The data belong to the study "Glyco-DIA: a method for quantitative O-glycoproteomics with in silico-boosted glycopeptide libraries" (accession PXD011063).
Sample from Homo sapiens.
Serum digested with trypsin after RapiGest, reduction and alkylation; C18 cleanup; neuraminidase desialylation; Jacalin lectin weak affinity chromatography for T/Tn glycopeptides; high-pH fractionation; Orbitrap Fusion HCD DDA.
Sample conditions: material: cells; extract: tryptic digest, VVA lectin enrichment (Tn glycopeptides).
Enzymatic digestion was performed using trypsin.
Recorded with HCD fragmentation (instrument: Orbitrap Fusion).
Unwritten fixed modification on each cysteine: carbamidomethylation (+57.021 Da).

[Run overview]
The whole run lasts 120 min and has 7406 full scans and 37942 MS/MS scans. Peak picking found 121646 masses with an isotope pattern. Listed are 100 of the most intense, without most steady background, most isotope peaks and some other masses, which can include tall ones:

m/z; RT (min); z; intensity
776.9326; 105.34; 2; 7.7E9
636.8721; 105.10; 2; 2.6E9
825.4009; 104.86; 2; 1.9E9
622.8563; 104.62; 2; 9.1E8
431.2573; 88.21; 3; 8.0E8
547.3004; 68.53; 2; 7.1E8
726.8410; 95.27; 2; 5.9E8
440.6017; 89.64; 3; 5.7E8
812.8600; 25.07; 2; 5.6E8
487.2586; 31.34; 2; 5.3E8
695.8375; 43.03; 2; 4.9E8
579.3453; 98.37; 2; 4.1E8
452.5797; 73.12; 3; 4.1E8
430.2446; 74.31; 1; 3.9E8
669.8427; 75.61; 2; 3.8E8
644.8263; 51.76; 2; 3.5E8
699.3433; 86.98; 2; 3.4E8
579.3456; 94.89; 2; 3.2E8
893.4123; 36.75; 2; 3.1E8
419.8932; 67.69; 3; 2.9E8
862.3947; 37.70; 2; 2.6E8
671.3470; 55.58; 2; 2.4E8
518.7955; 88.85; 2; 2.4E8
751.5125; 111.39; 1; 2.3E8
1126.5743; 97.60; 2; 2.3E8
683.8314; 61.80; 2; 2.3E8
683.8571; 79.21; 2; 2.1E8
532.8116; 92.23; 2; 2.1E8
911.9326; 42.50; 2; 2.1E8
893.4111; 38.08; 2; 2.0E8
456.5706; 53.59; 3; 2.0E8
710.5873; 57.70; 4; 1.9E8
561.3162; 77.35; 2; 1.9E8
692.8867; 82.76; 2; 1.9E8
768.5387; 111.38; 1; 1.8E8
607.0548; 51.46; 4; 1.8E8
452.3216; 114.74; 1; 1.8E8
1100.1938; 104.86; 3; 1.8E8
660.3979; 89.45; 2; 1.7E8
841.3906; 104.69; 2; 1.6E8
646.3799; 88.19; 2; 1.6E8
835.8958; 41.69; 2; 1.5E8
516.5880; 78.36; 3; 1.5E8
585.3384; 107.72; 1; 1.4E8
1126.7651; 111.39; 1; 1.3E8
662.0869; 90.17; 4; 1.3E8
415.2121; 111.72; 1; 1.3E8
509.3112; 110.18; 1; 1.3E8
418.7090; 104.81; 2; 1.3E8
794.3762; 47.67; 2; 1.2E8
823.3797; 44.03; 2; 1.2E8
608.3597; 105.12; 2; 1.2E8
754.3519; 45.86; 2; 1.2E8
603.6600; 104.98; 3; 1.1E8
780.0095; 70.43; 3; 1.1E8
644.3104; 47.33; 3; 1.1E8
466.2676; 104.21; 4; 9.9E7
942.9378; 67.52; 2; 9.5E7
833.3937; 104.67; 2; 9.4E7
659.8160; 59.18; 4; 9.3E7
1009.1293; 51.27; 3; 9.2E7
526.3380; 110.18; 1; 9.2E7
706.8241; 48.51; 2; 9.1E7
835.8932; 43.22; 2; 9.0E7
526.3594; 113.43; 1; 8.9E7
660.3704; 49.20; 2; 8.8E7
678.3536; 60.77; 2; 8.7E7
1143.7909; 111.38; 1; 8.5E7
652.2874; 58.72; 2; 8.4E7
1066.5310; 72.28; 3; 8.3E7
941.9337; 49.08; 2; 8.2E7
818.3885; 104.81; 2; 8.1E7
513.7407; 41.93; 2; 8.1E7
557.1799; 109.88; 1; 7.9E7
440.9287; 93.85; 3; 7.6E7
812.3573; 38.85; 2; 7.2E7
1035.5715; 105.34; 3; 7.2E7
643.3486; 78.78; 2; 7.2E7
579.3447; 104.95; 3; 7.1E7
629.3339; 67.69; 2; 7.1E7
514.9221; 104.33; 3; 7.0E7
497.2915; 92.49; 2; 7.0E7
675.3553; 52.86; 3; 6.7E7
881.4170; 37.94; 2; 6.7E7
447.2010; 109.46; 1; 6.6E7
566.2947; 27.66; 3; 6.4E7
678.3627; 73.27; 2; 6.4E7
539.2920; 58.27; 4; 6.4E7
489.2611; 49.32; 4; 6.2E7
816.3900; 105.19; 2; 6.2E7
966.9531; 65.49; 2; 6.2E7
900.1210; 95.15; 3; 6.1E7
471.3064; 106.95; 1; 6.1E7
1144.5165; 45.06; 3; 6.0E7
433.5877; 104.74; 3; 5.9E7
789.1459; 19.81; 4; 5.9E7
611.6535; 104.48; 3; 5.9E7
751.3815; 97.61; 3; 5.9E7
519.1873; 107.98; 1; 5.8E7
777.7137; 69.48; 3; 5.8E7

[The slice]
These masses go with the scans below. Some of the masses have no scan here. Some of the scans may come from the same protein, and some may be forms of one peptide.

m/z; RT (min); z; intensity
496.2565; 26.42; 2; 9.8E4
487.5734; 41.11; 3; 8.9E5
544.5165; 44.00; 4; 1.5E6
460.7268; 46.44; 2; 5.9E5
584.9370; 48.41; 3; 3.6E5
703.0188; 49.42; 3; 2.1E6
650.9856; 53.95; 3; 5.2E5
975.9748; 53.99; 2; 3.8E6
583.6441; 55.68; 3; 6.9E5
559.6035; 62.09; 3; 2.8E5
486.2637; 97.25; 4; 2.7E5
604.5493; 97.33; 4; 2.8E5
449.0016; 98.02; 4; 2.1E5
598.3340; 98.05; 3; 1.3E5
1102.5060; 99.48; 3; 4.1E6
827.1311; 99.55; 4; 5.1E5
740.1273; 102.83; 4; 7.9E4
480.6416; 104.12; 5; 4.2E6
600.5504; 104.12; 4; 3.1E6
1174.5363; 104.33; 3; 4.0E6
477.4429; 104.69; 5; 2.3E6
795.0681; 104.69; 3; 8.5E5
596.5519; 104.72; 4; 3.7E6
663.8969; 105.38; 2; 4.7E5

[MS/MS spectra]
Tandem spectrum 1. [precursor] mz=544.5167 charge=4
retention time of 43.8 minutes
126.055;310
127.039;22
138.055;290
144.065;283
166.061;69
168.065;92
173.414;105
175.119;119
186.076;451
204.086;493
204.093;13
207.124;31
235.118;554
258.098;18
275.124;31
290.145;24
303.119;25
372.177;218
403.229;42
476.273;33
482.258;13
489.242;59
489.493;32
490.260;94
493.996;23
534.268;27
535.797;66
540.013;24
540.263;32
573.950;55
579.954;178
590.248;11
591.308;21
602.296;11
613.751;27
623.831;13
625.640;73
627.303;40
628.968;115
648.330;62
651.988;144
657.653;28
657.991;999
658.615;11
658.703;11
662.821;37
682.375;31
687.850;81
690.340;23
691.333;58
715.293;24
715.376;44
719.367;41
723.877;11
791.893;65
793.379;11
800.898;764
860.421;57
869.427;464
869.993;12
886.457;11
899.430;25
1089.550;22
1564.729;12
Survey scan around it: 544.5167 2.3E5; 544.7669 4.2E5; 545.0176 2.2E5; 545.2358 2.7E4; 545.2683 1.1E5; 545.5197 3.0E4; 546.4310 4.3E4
Matches: none found

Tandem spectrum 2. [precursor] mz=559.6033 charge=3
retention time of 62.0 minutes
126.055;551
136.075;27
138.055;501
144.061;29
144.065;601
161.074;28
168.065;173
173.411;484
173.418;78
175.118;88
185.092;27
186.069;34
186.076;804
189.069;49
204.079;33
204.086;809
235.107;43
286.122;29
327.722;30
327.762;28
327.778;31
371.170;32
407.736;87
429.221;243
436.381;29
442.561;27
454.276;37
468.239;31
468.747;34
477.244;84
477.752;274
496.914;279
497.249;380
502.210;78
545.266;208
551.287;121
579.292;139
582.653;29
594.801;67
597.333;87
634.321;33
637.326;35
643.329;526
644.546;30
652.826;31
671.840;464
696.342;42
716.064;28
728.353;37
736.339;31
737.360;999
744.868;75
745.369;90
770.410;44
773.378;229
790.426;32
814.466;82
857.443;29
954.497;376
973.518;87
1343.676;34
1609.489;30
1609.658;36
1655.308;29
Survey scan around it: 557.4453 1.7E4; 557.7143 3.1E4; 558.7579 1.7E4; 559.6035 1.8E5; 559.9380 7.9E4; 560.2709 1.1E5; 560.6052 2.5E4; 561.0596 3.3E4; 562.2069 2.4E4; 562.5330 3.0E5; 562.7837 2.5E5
Matches:
- MGPSFPSPKPGSER + O-linked sugar of composition HexNAc1 (+203.079 Da) (site open) [fairly high, 90%]
Protein: Nectin-2 (NECTIN2, Q92692)
Matched peaks: 737.360: Y0^2+, 204.086: oxonium HexNAc, 186.076: oxonium HexNAc-H2O, 144.065: oxonium HexNAc fragment, 643.329: y12^2+, 138.055: oxonium HexNAc fragment, 671.840: y13^2+, 954.497: y9, 477.752: y9^2+, 429.221: y8^2+, 545.266: y5, 168.065: oxonium HexNAc-2H2O, 551.287: y10^2+, 175.118: y1, 502.210: b5-18, 594.801: y11^2+, 189.069: b2, 770.410: y7, 235.107: int(SF), 468.747: y9-18^2+, 634.321: y12-18^2+, 857.443: y8, 286.122: b3, 161.074: a2, 185.092: int(PS)

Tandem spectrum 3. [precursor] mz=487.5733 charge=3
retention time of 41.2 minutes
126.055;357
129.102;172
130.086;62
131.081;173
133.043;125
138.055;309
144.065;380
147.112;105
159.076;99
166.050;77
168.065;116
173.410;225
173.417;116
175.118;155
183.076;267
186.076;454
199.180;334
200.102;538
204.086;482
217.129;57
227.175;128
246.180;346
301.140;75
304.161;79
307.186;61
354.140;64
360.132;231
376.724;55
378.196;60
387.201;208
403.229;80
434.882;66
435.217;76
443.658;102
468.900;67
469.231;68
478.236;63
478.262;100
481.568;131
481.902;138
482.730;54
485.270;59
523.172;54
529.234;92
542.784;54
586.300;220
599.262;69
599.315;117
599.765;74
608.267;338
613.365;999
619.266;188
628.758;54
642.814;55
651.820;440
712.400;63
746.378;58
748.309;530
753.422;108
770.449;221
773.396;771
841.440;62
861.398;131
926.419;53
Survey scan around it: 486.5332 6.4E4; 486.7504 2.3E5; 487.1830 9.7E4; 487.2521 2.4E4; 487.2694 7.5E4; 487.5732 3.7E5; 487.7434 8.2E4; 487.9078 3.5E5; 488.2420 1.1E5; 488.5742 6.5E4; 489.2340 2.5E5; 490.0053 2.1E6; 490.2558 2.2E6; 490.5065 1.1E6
Matches:
- GTMSDKEITHDVK [high, 99%]
Protein: Amyloid beta precursor like protein 2 (APLP2, Q06481)
Matched peaks: 651.820: y11^2+, 246.180: y2, 608.267: b11^2+, 586.300: y10^2+, 131.081: a2, 129.102: y1-18, 481.902: parent-18^3+ isotope, 481.568: parent-18^3+, 599.315: y5, 147.112: y1, 159.076: b2, 435.217: y11^3+ isotope, 599.765: b11-18^2+ isotope, 599.262: b11-18^2+, 434.882: y11^3+, 354.140: int(THD), 712.400: y6, 841.440: y7, 130.086: y1-17, 485.270: y8^2+, 642.814: y11-18^2+, 542.784: y9^2+

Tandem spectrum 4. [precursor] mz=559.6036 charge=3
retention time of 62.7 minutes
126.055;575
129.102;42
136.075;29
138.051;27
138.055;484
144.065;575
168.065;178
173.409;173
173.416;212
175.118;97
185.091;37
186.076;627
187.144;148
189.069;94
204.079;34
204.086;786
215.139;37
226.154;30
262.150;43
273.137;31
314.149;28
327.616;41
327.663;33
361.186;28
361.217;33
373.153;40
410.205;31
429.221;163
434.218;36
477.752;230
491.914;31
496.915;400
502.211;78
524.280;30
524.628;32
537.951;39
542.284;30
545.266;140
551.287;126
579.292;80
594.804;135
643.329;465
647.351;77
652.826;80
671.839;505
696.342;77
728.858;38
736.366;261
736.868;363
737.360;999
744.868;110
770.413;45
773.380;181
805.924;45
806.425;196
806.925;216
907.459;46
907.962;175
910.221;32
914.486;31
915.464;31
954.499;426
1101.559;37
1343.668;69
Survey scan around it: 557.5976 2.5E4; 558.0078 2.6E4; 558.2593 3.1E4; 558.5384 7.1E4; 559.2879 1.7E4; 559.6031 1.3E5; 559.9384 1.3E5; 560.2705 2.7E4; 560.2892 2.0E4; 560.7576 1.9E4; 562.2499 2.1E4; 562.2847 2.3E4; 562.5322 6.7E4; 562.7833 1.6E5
Matches:
- MGPSFPSPKPGSER, carrying O-linked sugar of composition HexNAc1 (+203.079 Da) at an undetermined site [fairly high, 90%]
Protein: Nectin-2 (NECTIN2, Q92692)
Matched peaks: 737.360: Y0^2+, 204.086: oxonium HexNAc, 186.076: oxonium HexNAc-H2O, 144.065: oxonium HexNAc fragment, 671.839: y13^2+, 138.055: oxonium HexNAc fragment, 643.329: y12^2+, 954.499: y9, 477.752: y9^2+, 168.065: oxonium HexNAc-2H2O, 429.221: y12^3+, 545.266: y5, 594.804: y11^2+, 551.287: y10^2+, 175.118: y1, 189.069: b2, 502.211: b5-18, 770.413: y7, 373.153: b4, 1101.559: y10, 185.091: int(PS), 273.137: y5^2+, 491.914: Y0^3+, 542.284: y10-18^2+, 226.154: int(PK)

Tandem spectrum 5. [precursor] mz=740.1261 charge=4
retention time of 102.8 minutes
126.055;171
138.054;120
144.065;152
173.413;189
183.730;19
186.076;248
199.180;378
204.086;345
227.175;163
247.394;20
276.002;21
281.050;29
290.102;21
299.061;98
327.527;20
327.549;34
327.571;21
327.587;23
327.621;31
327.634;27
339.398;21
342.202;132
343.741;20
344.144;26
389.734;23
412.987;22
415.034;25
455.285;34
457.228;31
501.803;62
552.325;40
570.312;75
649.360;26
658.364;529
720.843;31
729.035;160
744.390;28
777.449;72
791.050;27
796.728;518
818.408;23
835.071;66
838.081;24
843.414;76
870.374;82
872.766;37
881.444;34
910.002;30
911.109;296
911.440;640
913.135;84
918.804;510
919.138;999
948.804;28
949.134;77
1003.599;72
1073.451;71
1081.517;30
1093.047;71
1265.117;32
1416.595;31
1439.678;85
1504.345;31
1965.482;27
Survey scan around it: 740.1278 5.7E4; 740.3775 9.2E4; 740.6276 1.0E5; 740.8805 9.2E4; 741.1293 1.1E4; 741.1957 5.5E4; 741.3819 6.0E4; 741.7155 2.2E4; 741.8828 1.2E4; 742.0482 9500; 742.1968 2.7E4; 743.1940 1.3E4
Matches: unidentified

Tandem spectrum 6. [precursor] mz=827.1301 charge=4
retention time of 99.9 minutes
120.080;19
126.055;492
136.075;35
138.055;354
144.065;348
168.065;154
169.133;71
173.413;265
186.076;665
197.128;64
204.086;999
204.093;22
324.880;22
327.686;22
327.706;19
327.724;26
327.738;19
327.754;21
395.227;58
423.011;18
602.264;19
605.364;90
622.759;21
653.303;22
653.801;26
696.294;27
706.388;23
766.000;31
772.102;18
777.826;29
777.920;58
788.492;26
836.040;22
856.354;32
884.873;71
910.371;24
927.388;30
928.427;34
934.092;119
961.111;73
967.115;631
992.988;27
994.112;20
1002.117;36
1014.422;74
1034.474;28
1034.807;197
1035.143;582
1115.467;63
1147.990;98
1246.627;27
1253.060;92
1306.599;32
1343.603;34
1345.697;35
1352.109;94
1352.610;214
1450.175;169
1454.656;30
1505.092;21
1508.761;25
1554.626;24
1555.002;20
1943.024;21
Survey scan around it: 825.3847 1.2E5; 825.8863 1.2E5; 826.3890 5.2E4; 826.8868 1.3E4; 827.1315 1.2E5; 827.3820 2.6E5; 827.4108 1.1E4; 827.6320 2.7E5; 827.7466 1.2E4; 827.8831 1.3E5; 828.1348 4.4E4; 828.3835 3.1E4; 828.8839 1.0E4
Matches:
- VPPTPLPTNDVDVYFETSADDNEHAR plus O-linked sugar of composition HexNAc2 (+406.159 Da), site not determined [fairly high, 90%]
Protein: a variant or close relative of Amyloid beta precursor like protein 2 (APLP2, Q06481)
Matched peaks: 204.086: oxonium HexNAc, 186.076: oxonium HexNAc-H2O, 967.115: Y0^3+, 1035.143: Y1^3+ isotope, 138.055: oxonium HexNAc fragment, 144.065: oxonium HexNAc fragment, 1352.610: y24^2+ isotope, 1034.807: Y1^3+, 1450.175: Y0^2+, 168.065: oxonium HexNAc-2H2O, 934.092: y25^3+, 1147.990: y20^2+, 1352.109: y24^2+, 1253.060: y22^2+, 605.364: b6, 1014.422: y9, 884.873: y15^2+, 169.133: a2, 197.128: b2, 1115.467: y10, 395.227: b4, 1345.697: b13, 136.075: Imm-Y, 1343.603: y24-17^2+, 856.354: y7, 927.388: y8, 777.826: y13^2+, 1246.627: b12, 696.294: y12^2+, 1508.761: b14, 910.371: y8-17, 622.759: y11^2+, 120.080: Imm-F

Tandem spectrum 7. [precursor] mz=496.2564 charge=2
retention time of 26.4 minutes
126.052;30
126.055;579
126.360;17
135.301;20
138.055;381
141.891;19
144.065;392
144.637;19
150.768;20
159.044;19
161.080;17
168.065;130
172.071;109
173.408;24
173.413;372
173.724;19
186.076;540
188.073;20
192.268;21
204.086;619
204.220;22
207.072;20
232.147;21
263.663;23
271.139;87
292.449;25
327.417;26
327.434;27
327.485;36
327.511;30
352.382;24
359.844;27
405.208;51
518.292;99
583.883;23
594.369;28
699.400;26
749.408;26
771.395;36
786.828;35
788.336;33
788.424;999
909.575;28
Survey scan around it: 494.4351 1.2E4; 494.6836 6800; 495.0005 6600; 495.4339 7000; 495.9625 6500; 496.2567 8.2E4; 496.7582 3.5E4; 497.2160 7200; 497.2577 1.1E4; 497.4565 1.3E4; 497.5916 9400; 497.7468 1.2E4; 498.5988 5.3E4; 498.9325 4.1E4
Matches:
- GNVLGNS(O-HexNAc1)K [fairly high, 90%]
Protein: Golgi membrane protein 1 (GOLM1, Q8NBJ4)
Matched peaks: 788.424: Y0, 204.086: oxonium HexNAc, 186.076: oxonium HexNAc-H2O, 144.065: oxonium HexNAc fragment, 138.055: oxonium HexNAc fragment, 168.065: oxonium HexNAc-2H2O, 172.071: b2, 518.292: y5, 271.139: b3, 405.208: y4

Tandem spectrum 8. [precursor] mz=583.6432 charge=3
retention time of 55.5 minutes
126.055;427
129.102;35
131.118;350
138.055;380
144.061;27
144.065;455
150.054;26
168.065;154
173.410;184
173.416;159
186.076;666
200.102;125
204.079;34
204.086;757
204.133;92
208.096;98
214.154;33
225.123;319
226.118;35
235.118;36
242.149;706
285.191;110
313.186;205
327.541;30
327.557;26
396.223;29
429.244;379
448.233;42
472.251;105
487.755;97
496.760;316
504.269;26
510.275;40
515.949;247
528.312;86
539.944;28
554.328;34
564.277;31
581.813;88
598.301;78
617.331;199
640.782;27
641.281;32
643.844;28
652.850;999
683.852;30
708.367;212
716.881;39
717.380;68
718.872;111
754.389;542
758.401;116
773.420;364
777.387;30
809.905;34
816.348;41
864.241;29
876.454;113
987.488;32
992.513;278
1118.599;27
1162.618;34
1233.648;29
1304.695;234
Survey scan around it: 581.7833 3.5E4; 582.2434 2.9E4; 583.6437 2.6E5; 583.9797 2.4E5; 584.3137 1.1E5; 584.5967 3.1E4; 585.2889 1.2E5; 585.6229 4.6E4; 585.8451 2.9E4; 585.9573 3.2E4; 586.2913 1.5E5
Matches:
- LQAAGLPHT(O-HexNAc1)EVPQGK [fairly high, 90%]
Protein: Golgi membrane protein 1 (GOLM1, Q8NBJ4)
Matched peaks: 652.850: y13^2+, 204.086: oxonium HexNAc, 242.149: b2, 186.076: oxonium HexNAc-H2O, 144.065: oxonium HexNAc fragment, 138.055: oxonium HexNAc fragment, 429.244: y4, 773.420: Y0^2+, 225.123: b2-17, 496.760: y9^2+, 992.513: y9, 515.949: Y0^3+, 1304.695: y13, 708.367: y14-17^2+, 313.186: b3, 617.331: y12^2+, 168.065: oxonium HexNAc-2H2O, 200.102: int(QA), 758.401: y7, 285.191: a3, 487.755: y9-18^2+, 204.133: y2, 581.813: y11^2+, 528.312: y5, 717.380: y14^2+ isotope, 448.233: y8^2+, 716.881: y14^2+, 235.118: int(PH), 226.118: int(PQ), 129.102: y1-18, 1162.618: y11, 554.328: b6, 214.154: a2, 564.277: int(PHTEV), 1233.648: y12, 643.844: y13-18^2+

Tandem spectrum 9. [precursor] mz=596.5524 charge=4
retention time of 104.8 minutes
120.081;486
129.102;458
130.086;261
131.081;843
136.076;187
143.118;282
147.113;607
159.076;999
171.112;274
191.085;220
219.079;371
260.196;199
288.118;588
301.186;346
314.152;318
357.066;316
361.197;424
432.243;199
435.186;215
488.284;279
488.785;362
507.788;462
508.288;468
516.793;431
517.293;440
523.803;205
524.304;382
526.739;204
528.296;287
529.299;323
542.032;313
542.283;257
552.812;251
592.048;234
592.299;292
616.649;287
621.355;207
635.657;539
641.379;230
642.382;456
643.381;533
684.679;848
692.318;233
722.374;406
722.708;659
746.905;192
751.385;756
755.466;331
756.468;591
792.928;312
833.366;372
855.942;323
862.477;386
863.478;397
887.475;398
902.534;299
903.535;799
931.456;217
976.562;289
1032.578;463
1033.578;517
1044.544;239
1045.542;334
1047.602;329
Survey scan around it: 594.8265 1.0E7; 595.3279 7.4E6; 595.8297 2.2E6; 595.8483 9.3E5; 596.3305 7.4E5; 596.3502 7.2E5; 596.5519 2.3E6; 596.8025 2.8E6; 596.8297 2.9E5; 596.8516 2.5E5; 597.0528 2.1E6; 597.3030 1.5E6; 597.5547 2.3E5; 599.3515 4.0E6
Matches:
- MSIFGHSMGGHGALICALKNPGK [high, 99%]
Protein: S-formylglutathione hydrolase (ESD, P10768)
Matched peaks: 684.679: y20^3+, 751.385: y22^3+, 722.708: y21^3+ isotope, 147.113: y1, 635.657: y19^3+, 120.081: Imm-F, 129.102: y1-18, 722.374: y21^3+, 887.475: y8, 219.079: b2, 301.186: y3, 855.942: y17^2+, 314.152: b3-18, 542.032: y21^4+, 592.299: parent-17^4+, 616.649: y18^3+, 130.086: y1-17, 542.283: y21^4+ isotope, 592.048: parent-18^4+, 692.318: b14^2+, 191.085: a2, 621.355: y12^2+, 746.905: y15^2+

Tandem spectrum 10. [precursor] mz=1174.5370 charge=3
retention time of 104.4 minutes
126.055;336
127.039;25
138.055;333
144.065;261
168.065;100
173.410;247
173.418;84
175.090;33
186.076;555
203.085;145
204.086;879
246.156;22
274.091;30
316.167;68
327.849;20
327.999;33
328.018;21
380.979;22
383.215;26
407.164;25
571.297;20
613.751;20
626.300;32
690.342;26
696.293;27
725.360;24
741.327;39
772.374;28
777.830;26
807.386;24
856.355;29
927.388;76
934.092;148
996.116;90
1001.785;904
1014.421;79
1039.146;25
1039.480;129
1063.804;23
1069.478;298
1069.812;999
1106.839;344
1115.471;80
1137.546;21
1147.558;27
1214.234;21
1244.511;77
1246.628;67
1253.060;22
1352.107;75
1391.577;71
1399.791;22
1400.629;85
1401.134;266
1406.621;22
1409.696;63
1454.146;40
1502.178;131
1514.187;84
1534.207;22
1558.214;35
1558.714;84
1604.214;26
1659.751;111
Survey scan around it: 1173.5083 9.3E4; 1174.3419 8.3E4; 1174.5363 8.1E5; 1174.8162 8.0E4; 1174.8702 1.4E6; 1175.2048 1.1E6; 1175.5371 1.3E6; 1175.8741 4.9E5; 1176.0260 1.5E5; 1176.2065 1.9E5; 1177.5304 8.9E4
Matches:
- AMIPPTPLPTNDVDVYFETSADDNEHAR plus O-linked sugar of composition HexNAc2 (+406.159 Da), site not determined [fairly high, 90%]
Protein: Amyloid beta precursor like protein 2 (APLP2, Q06481)
Matched peaks: 204.086: oxonium HexNAc, 186.076: oxonium HexNAc-H2O, 1106.839: Y1^3+, 138.055: oxonium HexNAc fragment, 1401.134: y25^2+ isotope, 144.065: oxonium HexNAc fragment, 934.092: y25^3+, 203.085: b2, 1659.751: Y1^2+, 168.065: oxonium HexNAc-2H2O, 1400.629: y25^2+, 1558.714: Y0^2+ isotope, 1514.187: y27-17^2+, 1115.471: y10, 1014.421: y9, 1244.511: y11, 927.388: y8, 1352.107: y24^2+, 1391.577: y12, 316.167: b3, 741.327: y6, 1558.214: Y0^2+, 175.090: a2, 626.300: y5, 856.355: y7, 696.293: y12^2+, 383.215: y3, 777.830: y13^2+, 1039.146: Y0^3+, 246.156: y2, 1253.060: y22^2+, 613.751: y11-18^2+

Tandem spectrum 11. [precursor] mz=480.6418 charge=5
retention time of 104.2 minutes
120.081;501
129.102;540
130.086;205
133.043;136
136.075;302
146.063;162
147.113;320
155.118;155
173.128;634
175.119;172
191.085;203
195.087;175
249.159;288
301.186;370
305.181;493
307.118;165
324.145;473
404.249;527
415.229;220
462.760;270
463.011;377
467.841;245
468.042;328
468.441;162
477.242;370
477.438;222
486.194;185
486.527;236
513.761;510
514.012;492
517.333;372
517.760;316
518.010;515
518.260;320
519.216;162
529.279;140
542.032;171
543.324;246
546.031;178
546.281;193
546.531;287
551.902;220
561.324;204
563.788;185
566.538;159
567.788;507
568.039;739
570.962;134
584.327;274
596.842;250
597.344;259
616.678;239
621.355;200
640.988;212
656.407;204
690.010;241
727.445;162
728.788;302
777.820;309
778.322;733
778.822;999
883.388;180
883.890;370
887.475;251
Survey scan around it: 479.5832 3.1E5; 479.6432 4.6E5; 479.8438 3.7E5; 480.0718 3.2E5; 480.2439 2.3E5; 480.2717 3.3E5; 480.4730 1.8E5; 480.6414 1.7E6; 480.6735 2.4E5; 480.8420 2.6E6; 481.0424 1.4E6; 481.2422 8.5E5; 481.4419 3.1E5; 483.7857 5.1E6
Compared with scan 9, this peptide measures about 15.99 Da heavier. Shared peaks include that scan's y1, y3, y8 and y12^2+. Shifted by that mass, divided by the ion's charge: scan 9's y19^3+ to 640.988, y20^3+ to 690.010.
Matches:
- MSIFGHSM(ox)GGHGALICALKNPGK [low, 60%]
- M(ox)SIFGHSMGGHGALICALKNPGK [very low, 30%]
Positional isomers that this scan does not fully resolve.
Protein: S-formylglutathione hydrolase (ESD, P10768)
Matched peaks for the leading candidate: 129.102: y1-18, 120.081: Imm-F, 301.186: y3, 468.042: parent-64^5+ isotope, 147.113: y1, 584.327: y11-17^2+, 887.475: y8, 543.324: y5, 467.841: parent-64^5+, 690.010: y20^3+, 415.229: y4, 640.988: y19^3+, 130.086: y1-17, 656.407: y6, 191.085: a2, 621.355: y12^2+, 727.445: y7, 133.043: Imm-C(cam)

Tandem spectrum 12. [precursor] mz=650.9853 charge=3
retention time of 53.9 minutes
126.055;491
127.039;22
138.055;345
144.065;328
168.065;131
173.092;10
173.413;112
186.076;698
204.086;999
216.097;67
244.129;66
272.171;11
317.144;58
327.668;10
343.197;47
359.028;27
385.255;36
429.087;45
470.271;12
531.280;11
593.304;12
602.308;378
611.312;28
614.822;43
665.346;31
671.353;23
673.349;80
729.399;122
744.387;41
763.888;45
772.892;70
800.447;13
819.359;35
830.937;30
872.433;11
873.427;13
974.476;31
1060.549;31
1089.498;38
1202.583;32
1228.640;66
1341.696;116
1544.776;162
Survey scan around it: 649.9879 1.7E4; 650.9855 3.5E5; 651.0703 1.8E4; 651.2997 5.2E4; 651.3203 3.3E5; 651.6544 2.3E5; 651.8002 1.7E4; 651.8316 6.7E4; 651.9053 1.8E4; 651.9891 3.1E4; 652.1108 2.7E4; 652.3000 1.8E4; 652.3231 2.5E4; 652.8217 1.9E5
Matches: unassigned

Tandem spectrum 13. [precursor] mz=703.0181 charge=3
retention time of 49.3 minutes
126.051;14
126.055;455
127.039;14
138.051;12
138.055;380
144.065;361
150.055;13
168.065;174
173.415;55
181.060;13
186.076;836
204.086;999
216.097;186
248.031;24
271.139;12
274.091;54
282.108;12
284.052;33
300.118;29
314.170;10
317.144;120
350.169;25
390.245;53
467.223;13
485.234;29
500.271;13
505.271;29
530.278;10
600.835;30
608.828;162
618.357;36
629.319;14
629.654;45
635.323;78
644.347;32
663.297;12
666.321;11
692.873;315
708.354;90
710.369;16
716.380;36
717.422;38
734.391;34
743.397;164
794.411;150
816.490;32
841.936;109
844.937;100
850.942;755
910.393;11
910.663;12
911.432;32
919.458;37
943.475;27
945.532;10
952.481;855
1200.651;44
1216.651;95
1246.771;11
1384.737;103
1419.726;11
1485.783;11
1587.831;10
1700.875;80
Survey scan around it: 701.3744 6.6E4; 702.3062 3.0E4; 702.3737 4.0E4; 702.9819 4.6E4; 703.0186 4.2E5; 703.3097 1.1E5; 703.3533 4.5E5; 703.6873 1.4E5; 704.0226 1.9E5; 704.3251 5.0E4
Matches:
- SQTPAPSSEVVLDSKR plus O-linked sugar of composition HexNAc2 (+406.159 Da), site not determined [fairly high, 90%]
Protein: Golgi membrane protein 1 (GOLM1, Q8NBJ4)
Matched peaks: 204.086: oxonium HexNAc, 952.481: Y1^2+, 186.076: oxonium HexNAc-H2O, 850.942: Y0^2+, 138.055: oxonium HexNAc fragment, 144.065: oxonium HexNAc fragment, 692.873: y13^2+, 216.097: b2, 168.065: oxonium HexNAc-2H2O, 743.397: y14^2+, 608.828: y11^2+, 317.144: b3, 1384.737: y13, 1216.651: y11, 1700.875: Y0, 635.323: Y1^3+, 390.245: y3, 717.422: y6, 618.357: y5, 734.391: y14-18^2+, 816.490: y7, 644.347: y12^2+, 300.118: b3-17, 505.271: y4, 485.234: b5, 467.223: b5-18, 1485.783: y14, 945.532: y8

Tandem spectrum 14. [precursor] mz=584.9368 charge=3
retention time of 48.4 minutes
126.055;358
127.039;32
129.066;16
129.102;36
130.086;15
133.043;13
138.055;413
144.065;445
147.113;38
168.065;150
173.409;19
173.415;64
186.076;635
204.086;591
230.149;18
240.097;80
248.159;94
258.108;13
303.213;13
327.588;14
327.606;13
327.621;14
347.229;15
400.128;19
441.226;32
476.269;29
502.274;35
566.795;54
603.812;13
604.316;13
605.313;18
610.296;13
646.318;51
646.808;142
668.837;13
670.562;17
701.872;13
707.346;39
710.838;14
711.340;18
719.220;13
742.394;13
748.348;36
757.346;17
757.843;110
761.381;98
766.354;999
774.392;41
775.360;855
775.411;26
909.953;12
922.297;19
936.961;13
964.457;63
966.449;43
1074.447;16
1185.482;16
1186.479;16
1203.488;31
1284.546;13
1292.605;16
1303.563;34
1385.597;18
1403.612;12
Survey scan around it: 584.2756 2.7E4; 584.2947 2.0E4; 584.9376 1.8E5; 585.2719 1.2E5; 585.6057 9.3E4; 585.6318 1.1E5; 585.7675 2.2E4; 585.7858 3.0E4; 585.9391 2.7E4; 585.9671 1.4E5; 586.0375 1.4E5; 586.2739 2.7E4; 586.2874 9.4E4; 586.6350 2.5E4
Matches:
- EQCEERIEEVT(O-HexNAc1)K [fairly high, 90%]
Protein: Golgi membrane protein 1 (GOLM1, Q8NBJ4)
Matched peaks: 775.360: Y0^2+, 186.076: oxonium HexNAc-H2O, 204.086: oxonium HexNAc, 144.065: oxonium HexNAc fragment, 138.055: oxonium HexNAc fragment, 168.065: oxonium HexNAc-2H2O, 646.808: y10^2+, 248.159: y2, 240.097: b2-18, 566.795: y9^2+, 147.113: y1, 129.102: y1-18, 502.274: y8^2+, 1203.488: b9, 476.269: y4, 400.128: b3-18, 230.149: y2-18, 1385.597: b11-18, 711.340: y11^2+ isotope, 605.313: y5, 1186.479: b9-18 isotope, 1074.447: b8, 1185.482: b9-18, 1292.605: y10, 130.086: y1-17, 347.229: y3, 710.838: y11^2+, 1284.546: b10-18, 258.108: b2, 133.043: Imm-C(cam), 1403.612: b11

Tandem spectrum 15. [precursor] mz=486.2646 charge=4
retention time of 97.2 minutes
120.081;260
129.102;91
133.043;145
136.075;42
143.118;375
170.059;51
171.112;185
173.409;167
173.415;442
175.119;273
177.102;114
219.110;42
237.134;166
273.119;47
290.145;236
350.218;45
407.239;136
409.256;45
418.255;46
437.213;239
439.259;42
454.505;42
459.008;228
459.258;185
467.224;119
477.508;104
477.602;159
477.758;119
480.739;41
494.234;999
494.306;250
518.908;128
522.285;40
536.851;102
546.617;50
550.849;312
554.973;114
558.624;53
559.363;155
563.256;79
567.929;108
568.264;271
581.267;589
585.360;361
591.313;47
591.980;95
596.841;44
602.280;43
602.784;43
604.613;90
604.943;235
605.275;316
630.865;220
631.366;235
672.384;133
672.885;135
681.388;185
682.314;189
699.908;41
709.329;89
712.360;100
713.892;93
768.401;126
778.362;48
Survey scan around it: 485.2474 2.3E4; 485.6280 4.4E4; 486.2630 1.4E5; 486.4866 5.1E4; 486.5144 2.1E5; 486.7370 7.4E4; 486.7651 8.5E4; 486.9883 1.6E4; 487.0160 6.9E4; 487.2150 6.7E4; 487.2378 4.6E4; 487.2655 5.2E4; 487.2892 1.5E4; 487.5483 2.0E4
Matches:
- AVVHLLRPTLCTSGFDR [high, 99%]
Protein: Calcineurin-binding protein cabin-1 (CABIN1, Q9Y6J0)
Matched peaks: 494.234: y4, 581.267: y5, 143.118: a2, 550.849: b10^2+, 175.119: y1, 568.264: y10-18^2+, 120.081: Imm-F, 494.306: b9^2+, 437.213: y3, 290.145: y2, 631.366: b11^2+ isotope, 630.865: b11^2+, 682.314: y6, 171.112: b2, 681.388: b12^2+, 237.134: int(VH), 133.043: Imm-C(cam), 407.239: b4, 672.885: b12-18^2+ isotope, 672.384: b12-18^2+, 768.401: y13^2+, 563.256: y5-18, 591.313: y15^3+, 273.119: y2-17, 350.218: int(VHL), 219.110: y3^2+

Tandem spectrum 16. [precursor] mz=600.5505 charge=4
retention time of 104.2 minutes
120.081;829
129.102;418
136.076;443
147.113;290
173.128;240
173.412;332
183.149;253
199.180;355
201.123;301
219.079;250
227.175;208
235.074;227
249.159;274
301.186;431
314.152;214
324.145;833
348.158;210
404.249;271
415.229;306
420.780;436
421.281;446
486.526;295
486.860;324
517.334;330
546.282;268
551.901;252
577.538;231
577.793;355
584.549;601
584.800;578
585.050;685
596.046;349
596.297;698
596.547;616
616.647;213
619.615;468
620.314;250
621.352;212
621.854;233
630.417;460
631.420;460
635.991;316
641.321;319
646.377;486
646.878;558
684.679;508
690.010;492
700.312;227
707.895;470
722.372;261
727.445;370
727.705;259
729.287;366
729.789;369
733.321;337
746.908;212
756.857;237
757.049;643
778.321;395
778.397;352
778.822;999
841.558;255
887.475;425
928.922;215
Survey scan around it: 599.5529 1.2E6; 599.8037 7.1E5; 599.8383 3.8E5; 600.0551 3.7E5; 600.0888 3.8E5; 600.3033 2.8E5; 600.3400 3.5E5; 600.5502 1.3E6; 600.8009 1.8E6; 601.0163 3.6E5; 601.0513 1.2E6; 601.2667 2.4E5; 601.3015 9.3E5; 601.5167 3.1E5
Relative to scan 9, the neutral mass is about 15.99 Da heavier. Shared peaks include scan 9's b2, y1, y3, y8, y12^2+ and y15^2+. Shifted by that mass, divided by the ion's charge: that scan's b14^2+ to 700.312, y20^3+ to 690.010, y21^3+ to 727.705.
Matches:
- MSIFGHSM(ox)GGHGALICALKNPGK [medium, 70%]
- M(ox)SIFGHSMGGHGALICALKNPGK [very low, 25%]
Positional isomers that this scan does not fully resolve.
Protein: S-formylglutathione hydrolase (ESD, P10768)
Matched peaks for the leading candidate: 120.081: Imm-F, 596.297: parent-17^4+, 585.050: parent-64^4+ 2nd isotope, 596.547: parent-17^4+ isotope, 584.549: parent-64^4+, 584.800: parent-64^4+ isotope, 690.010: y20^3+, 301.186: y3, 887.475: y8, 129.102: y1-18, 727.445: y7, 596.046: parent-18^4+, 415.229: y4, 147.113: y1, 727.705: y21^3+, 219.079: b2, 756.857: b15^2+, 621.854: y12^2+ isotope, 700.312: b14^2+, 314.152: b3-18, 746.908: y15^2+, 621.352: y12^2+

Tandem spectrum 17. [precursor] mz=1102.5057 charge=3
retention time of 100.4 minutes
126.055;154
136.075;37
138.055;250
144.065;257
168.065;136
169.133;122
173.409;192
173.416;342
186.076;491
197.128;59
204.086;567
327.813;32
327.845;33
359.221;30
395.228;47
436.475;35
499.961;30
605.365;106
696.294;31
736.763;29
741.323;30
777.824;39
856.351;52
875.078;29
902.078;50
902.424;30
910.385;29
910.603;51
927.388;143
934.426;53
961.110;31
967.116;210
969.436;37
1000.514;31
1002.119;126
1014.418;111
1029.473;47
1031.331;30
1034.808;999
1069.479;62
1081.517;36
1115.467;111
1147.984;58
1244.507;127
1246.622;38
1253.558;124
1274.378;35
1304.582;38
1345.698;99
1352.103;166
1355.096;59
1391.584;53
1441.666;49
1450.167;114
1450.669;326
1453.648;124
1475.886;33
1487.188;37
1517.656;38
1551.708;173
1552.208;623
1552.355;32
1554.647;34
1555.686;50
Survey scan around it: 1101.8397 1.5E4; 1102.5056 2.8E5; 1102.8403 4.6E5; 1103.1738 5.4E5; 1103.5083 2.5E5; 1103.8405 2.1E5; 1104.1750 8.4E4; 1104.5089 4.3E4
Matches:
- VPPTPLPTNDVDVYFETSADDNEHAR with O-linked sugar of composition HexNAc2 (+406.159 Da); the site is not settled [fairly high, 90%]
Protein: a variant or close relative of Amyloid beta precursor like protein 2 (APLP2, Q06481)
Matched peaks: 1034.808: Y1^3+, 204.086: oxonium HexNAc, 186.076: oxonium HexNAc-H2O, 1450.669: Y0^2+ isotope, 144.065: oxonium HexNAc fragment, 138.055: oxonium HexNAc fragment, 967.116: Y0^3+, 1551.708: Y1^2+, 1352.103: y24^2+, 927.388: y8, 168.065: oxonium HexNAc-2H2O, 1244.507: y11, 169.133: a2, 1450.167: Y0^2+, 1014.418: y9, 1115.467: y10, 605.365: b6, 1345.698: b13, 197.128: b2, 1147.984: y20^2+, 1391.584: y12, 856.351: y7, 395.228: b4, 777.824: y13^2+, 1246.622: b12, 136.075: Imm-Y, 1554.647: y13, 696.294: y12^2+, 741.323: y6

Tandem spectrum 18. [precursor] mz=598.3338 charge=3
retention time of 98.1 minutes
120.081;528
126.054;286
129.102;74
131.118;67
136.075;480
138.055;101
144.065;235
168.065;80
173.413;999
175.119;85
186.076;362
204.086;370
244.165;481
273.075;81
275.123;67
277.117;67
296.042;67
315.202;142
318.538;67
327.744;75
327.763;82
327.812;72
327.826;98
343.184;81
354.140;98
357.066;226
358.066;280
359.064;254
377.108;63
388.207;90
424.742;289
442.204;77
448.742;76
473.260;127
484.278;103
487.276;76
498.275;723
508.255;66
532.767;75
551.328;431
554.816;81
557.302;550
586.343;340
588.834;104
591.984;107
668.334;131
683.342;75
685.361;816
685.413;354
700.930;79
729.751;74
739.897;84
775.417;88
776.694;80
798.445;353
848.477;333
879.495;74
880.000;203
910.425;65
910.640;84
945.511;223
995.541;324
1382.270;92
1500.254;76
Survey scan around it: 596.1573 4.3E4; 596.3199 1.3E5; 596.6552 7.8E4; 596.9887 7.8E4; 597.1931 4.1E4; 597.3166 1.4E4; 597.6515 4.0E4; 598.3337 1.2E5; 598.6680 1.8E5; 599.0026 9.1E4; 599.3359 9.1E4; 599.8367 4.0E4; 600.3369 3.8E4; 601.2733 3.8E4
Matches:
- LHHVVVYFIQNQAPK [high, 99%]
Protein: Ubiquitin carboxyl-terminal hydrolase 25 (USP25, Q9UHP3)
Matched peaks: 685.361: y6, 498.275: b8^2+, 557.302: y5, 120.081: Imm-F, 244.165: y2, 136.075: Imm-Y, 685.413: b6, 798.445: y7, 586.343: b5, 848.477: b7, 995.541: b8, 424.742: b7^2+, 945.511: y8, 315.202: y3, 668.334: y6-17, 473.260: y8^2+, 388.207: b3, 775.417: b13^2+, 739.897: b12^2+, 343.184: y6^2+, 554.816: b9^2+, 442.204: int(QNQA), 487.276: b4, 129.102: y1-18, 275.123: int(HH)

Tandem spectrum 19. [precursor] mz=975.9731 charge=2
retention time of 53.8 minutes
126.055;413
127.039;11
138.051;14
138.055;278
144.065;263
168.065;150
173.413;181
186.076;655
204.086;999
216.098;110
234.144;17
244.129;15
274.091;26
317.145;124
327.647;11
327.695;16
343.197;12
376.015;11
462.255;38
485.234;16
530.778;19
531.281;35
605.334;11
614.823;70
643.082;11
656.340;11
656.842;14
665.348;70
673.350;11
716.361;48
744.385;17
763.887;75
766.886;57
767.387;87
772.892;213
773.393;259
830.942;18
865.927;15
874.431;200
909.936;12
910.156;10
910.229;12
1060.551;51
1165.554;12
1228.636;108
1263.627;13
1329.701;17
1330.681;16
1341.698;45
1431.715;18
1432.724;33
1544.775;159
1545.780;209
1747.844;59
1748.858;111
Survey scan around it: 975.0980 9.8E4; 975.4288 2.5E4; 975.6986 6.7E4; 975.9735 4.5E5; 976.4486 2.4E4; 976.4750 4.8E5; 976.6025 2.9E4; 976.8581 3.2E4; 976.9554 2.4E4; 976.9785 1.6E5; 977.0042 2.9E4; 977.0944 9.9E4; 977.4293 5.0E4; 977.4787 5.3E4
Matches: unidentified

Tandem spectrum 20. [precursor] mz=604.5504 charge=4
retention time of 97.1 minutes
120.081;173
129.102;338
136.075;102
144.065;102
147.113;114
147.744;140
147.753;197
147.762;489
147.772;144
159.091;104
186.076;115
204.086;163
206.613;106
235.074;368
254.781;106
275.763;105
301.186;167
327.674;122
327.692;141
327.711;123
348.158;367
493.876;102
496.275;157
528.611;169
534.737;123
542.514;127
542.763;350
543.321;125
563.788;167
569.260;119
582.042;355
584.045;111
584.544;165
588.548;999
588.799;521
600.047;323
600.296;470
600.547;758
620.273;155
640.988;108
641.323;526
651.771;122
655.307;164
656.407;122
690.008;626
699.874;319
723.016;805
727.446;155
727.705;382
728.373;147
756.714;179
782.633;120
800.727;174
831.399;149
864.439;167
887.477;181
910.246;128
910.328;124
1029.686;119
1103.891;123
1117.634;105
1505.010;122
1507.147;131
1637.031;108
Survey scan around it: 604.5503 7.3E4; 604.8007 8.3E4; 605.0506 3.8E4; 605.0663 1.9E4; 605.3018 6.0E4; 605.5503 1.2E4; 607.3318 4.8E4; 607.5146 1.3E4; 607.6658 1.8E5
Against scan 9, the neutral mass is about 31.99 Da heavier. Recurring here: scan 9's y1, y3 and y8.
Matches:
- M(ox)SIFGHSM(ox)GGHGALICALKNPGK [high, 99%]
Protein: S-formylglutathione hydrolase (ESD, P10768)
Matched peaks: 588.548: parent-64^4+, 600.547: parent-17^4+ isotope, 690.008: y20^3+, 588.799: parent-64^4+ isotope, 600.296: parent-17^4+, 727.705: y21^3+, 235.074: b2, 348.158: b3, 129.102: y1-18, 600.047: parent-18^4+, 887.477: y8, 756.714: y22^3+, 120.081: Imm-F, 301.186: y3, 727.446: y7, 543.321: y5, 656.407: y6, 651.771: b13^2+, 147.113: y1, 640.988: y19^3+

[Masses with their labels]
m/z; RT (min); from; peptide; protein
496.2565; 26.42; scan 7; GNVLGNS(O-HexNAc1)K; GOLM1
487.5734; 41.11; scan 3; GTMSDKEITHDVK; APLP2
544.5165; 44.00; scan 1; not assigned; -
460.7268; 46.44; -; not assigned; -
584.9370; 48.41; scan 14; EQCEERIEEVT(O-HexNAc1)K; GOLM1
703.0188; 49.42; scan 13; SQTPAPSSEVVLDSKR with O-linked sugar of composition HexNAc2 (+406.159 Da) (unlocalised); GOLM1
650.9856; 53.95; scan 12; not assigned; -
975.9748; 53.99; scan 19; not assigned; -
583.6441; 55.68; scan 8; LQAAGLPHT(O-HexNAc1)EVPQGK; GOLM1
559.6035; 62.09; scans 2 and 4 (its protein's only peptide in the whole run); MGPSFPSPKPGSER with O-linked sugar of composition HexNAc1 (+203.079 Da) (unlocalised); NECTIN2 (rests on one peptide)
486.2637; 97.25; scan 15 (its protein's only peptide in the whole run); AVVHLLRPTLCTSGFDR; CABIN1 (rests on one peptide)
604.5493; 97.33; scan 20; M(ox)SIFGHSM(ox)GGHGALICALKNPGK; ESD
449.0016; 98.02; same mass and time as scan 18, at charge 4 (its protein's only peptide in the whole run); LHHVVVYFIQNQAPK; USP25 (rests on one peptide)
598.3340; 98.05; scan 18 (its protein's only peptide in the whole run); LHHVVVYFIQNQAPK; USP25 (rests on one peptide)
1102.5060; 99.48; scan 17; VPPTPLPTNDVDVYFETSADDNEHAR plus O-linked sugar of composition HexNAc2 (+406.159 Da), site not determined; a variant or close relative of APLP2
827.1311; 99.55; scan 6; VPPTPLPTNDVDVYFETSADDNEHAR, carrying O-linked sugar of composition HexNAc2 (+406.159 Da) at an undetermined site; a variant or close relative of APLP2
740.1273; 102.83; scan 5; not assigned; -
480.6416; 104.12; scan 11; MSIFGHSM(ox)GGHGALICALKNPGK (site uncertain); ESD
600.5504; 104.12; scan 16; MSIFGHSM(ox)GGHGALICALKNPGK (site uncertain); ESD
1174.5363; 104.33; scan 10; AMIPPTPLPTNDVDVYFETSADDNEHAR plus O-linked sugar of composition HexNAc2 (+406.159 Da), site not determined; APLP2
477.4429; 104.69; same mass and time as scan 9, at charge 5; MSIFGHSMGGHGALICALKNPGK; ESD
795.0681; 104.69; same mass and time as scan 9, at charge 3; MSIFGHSMGGHGALICALKNPGK; ESD
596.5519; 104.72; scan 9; MSIFGHSMGGHGALICALKNPGK; ESD
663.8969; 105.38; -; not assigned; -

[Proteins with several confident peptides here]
- Scans 3, 6, 10 and 17: 3 peptides of Amyloid beta precursor like protein 2 (APLP2, Q06481) or of its close relatives.
- Scans 7, 8, 13 and 14: 4 peptides of Golgi membrane protein 1 (GOLM1, Q8NBJ4). These scans cover residues 168-179 and 210-248 of its 401 residues.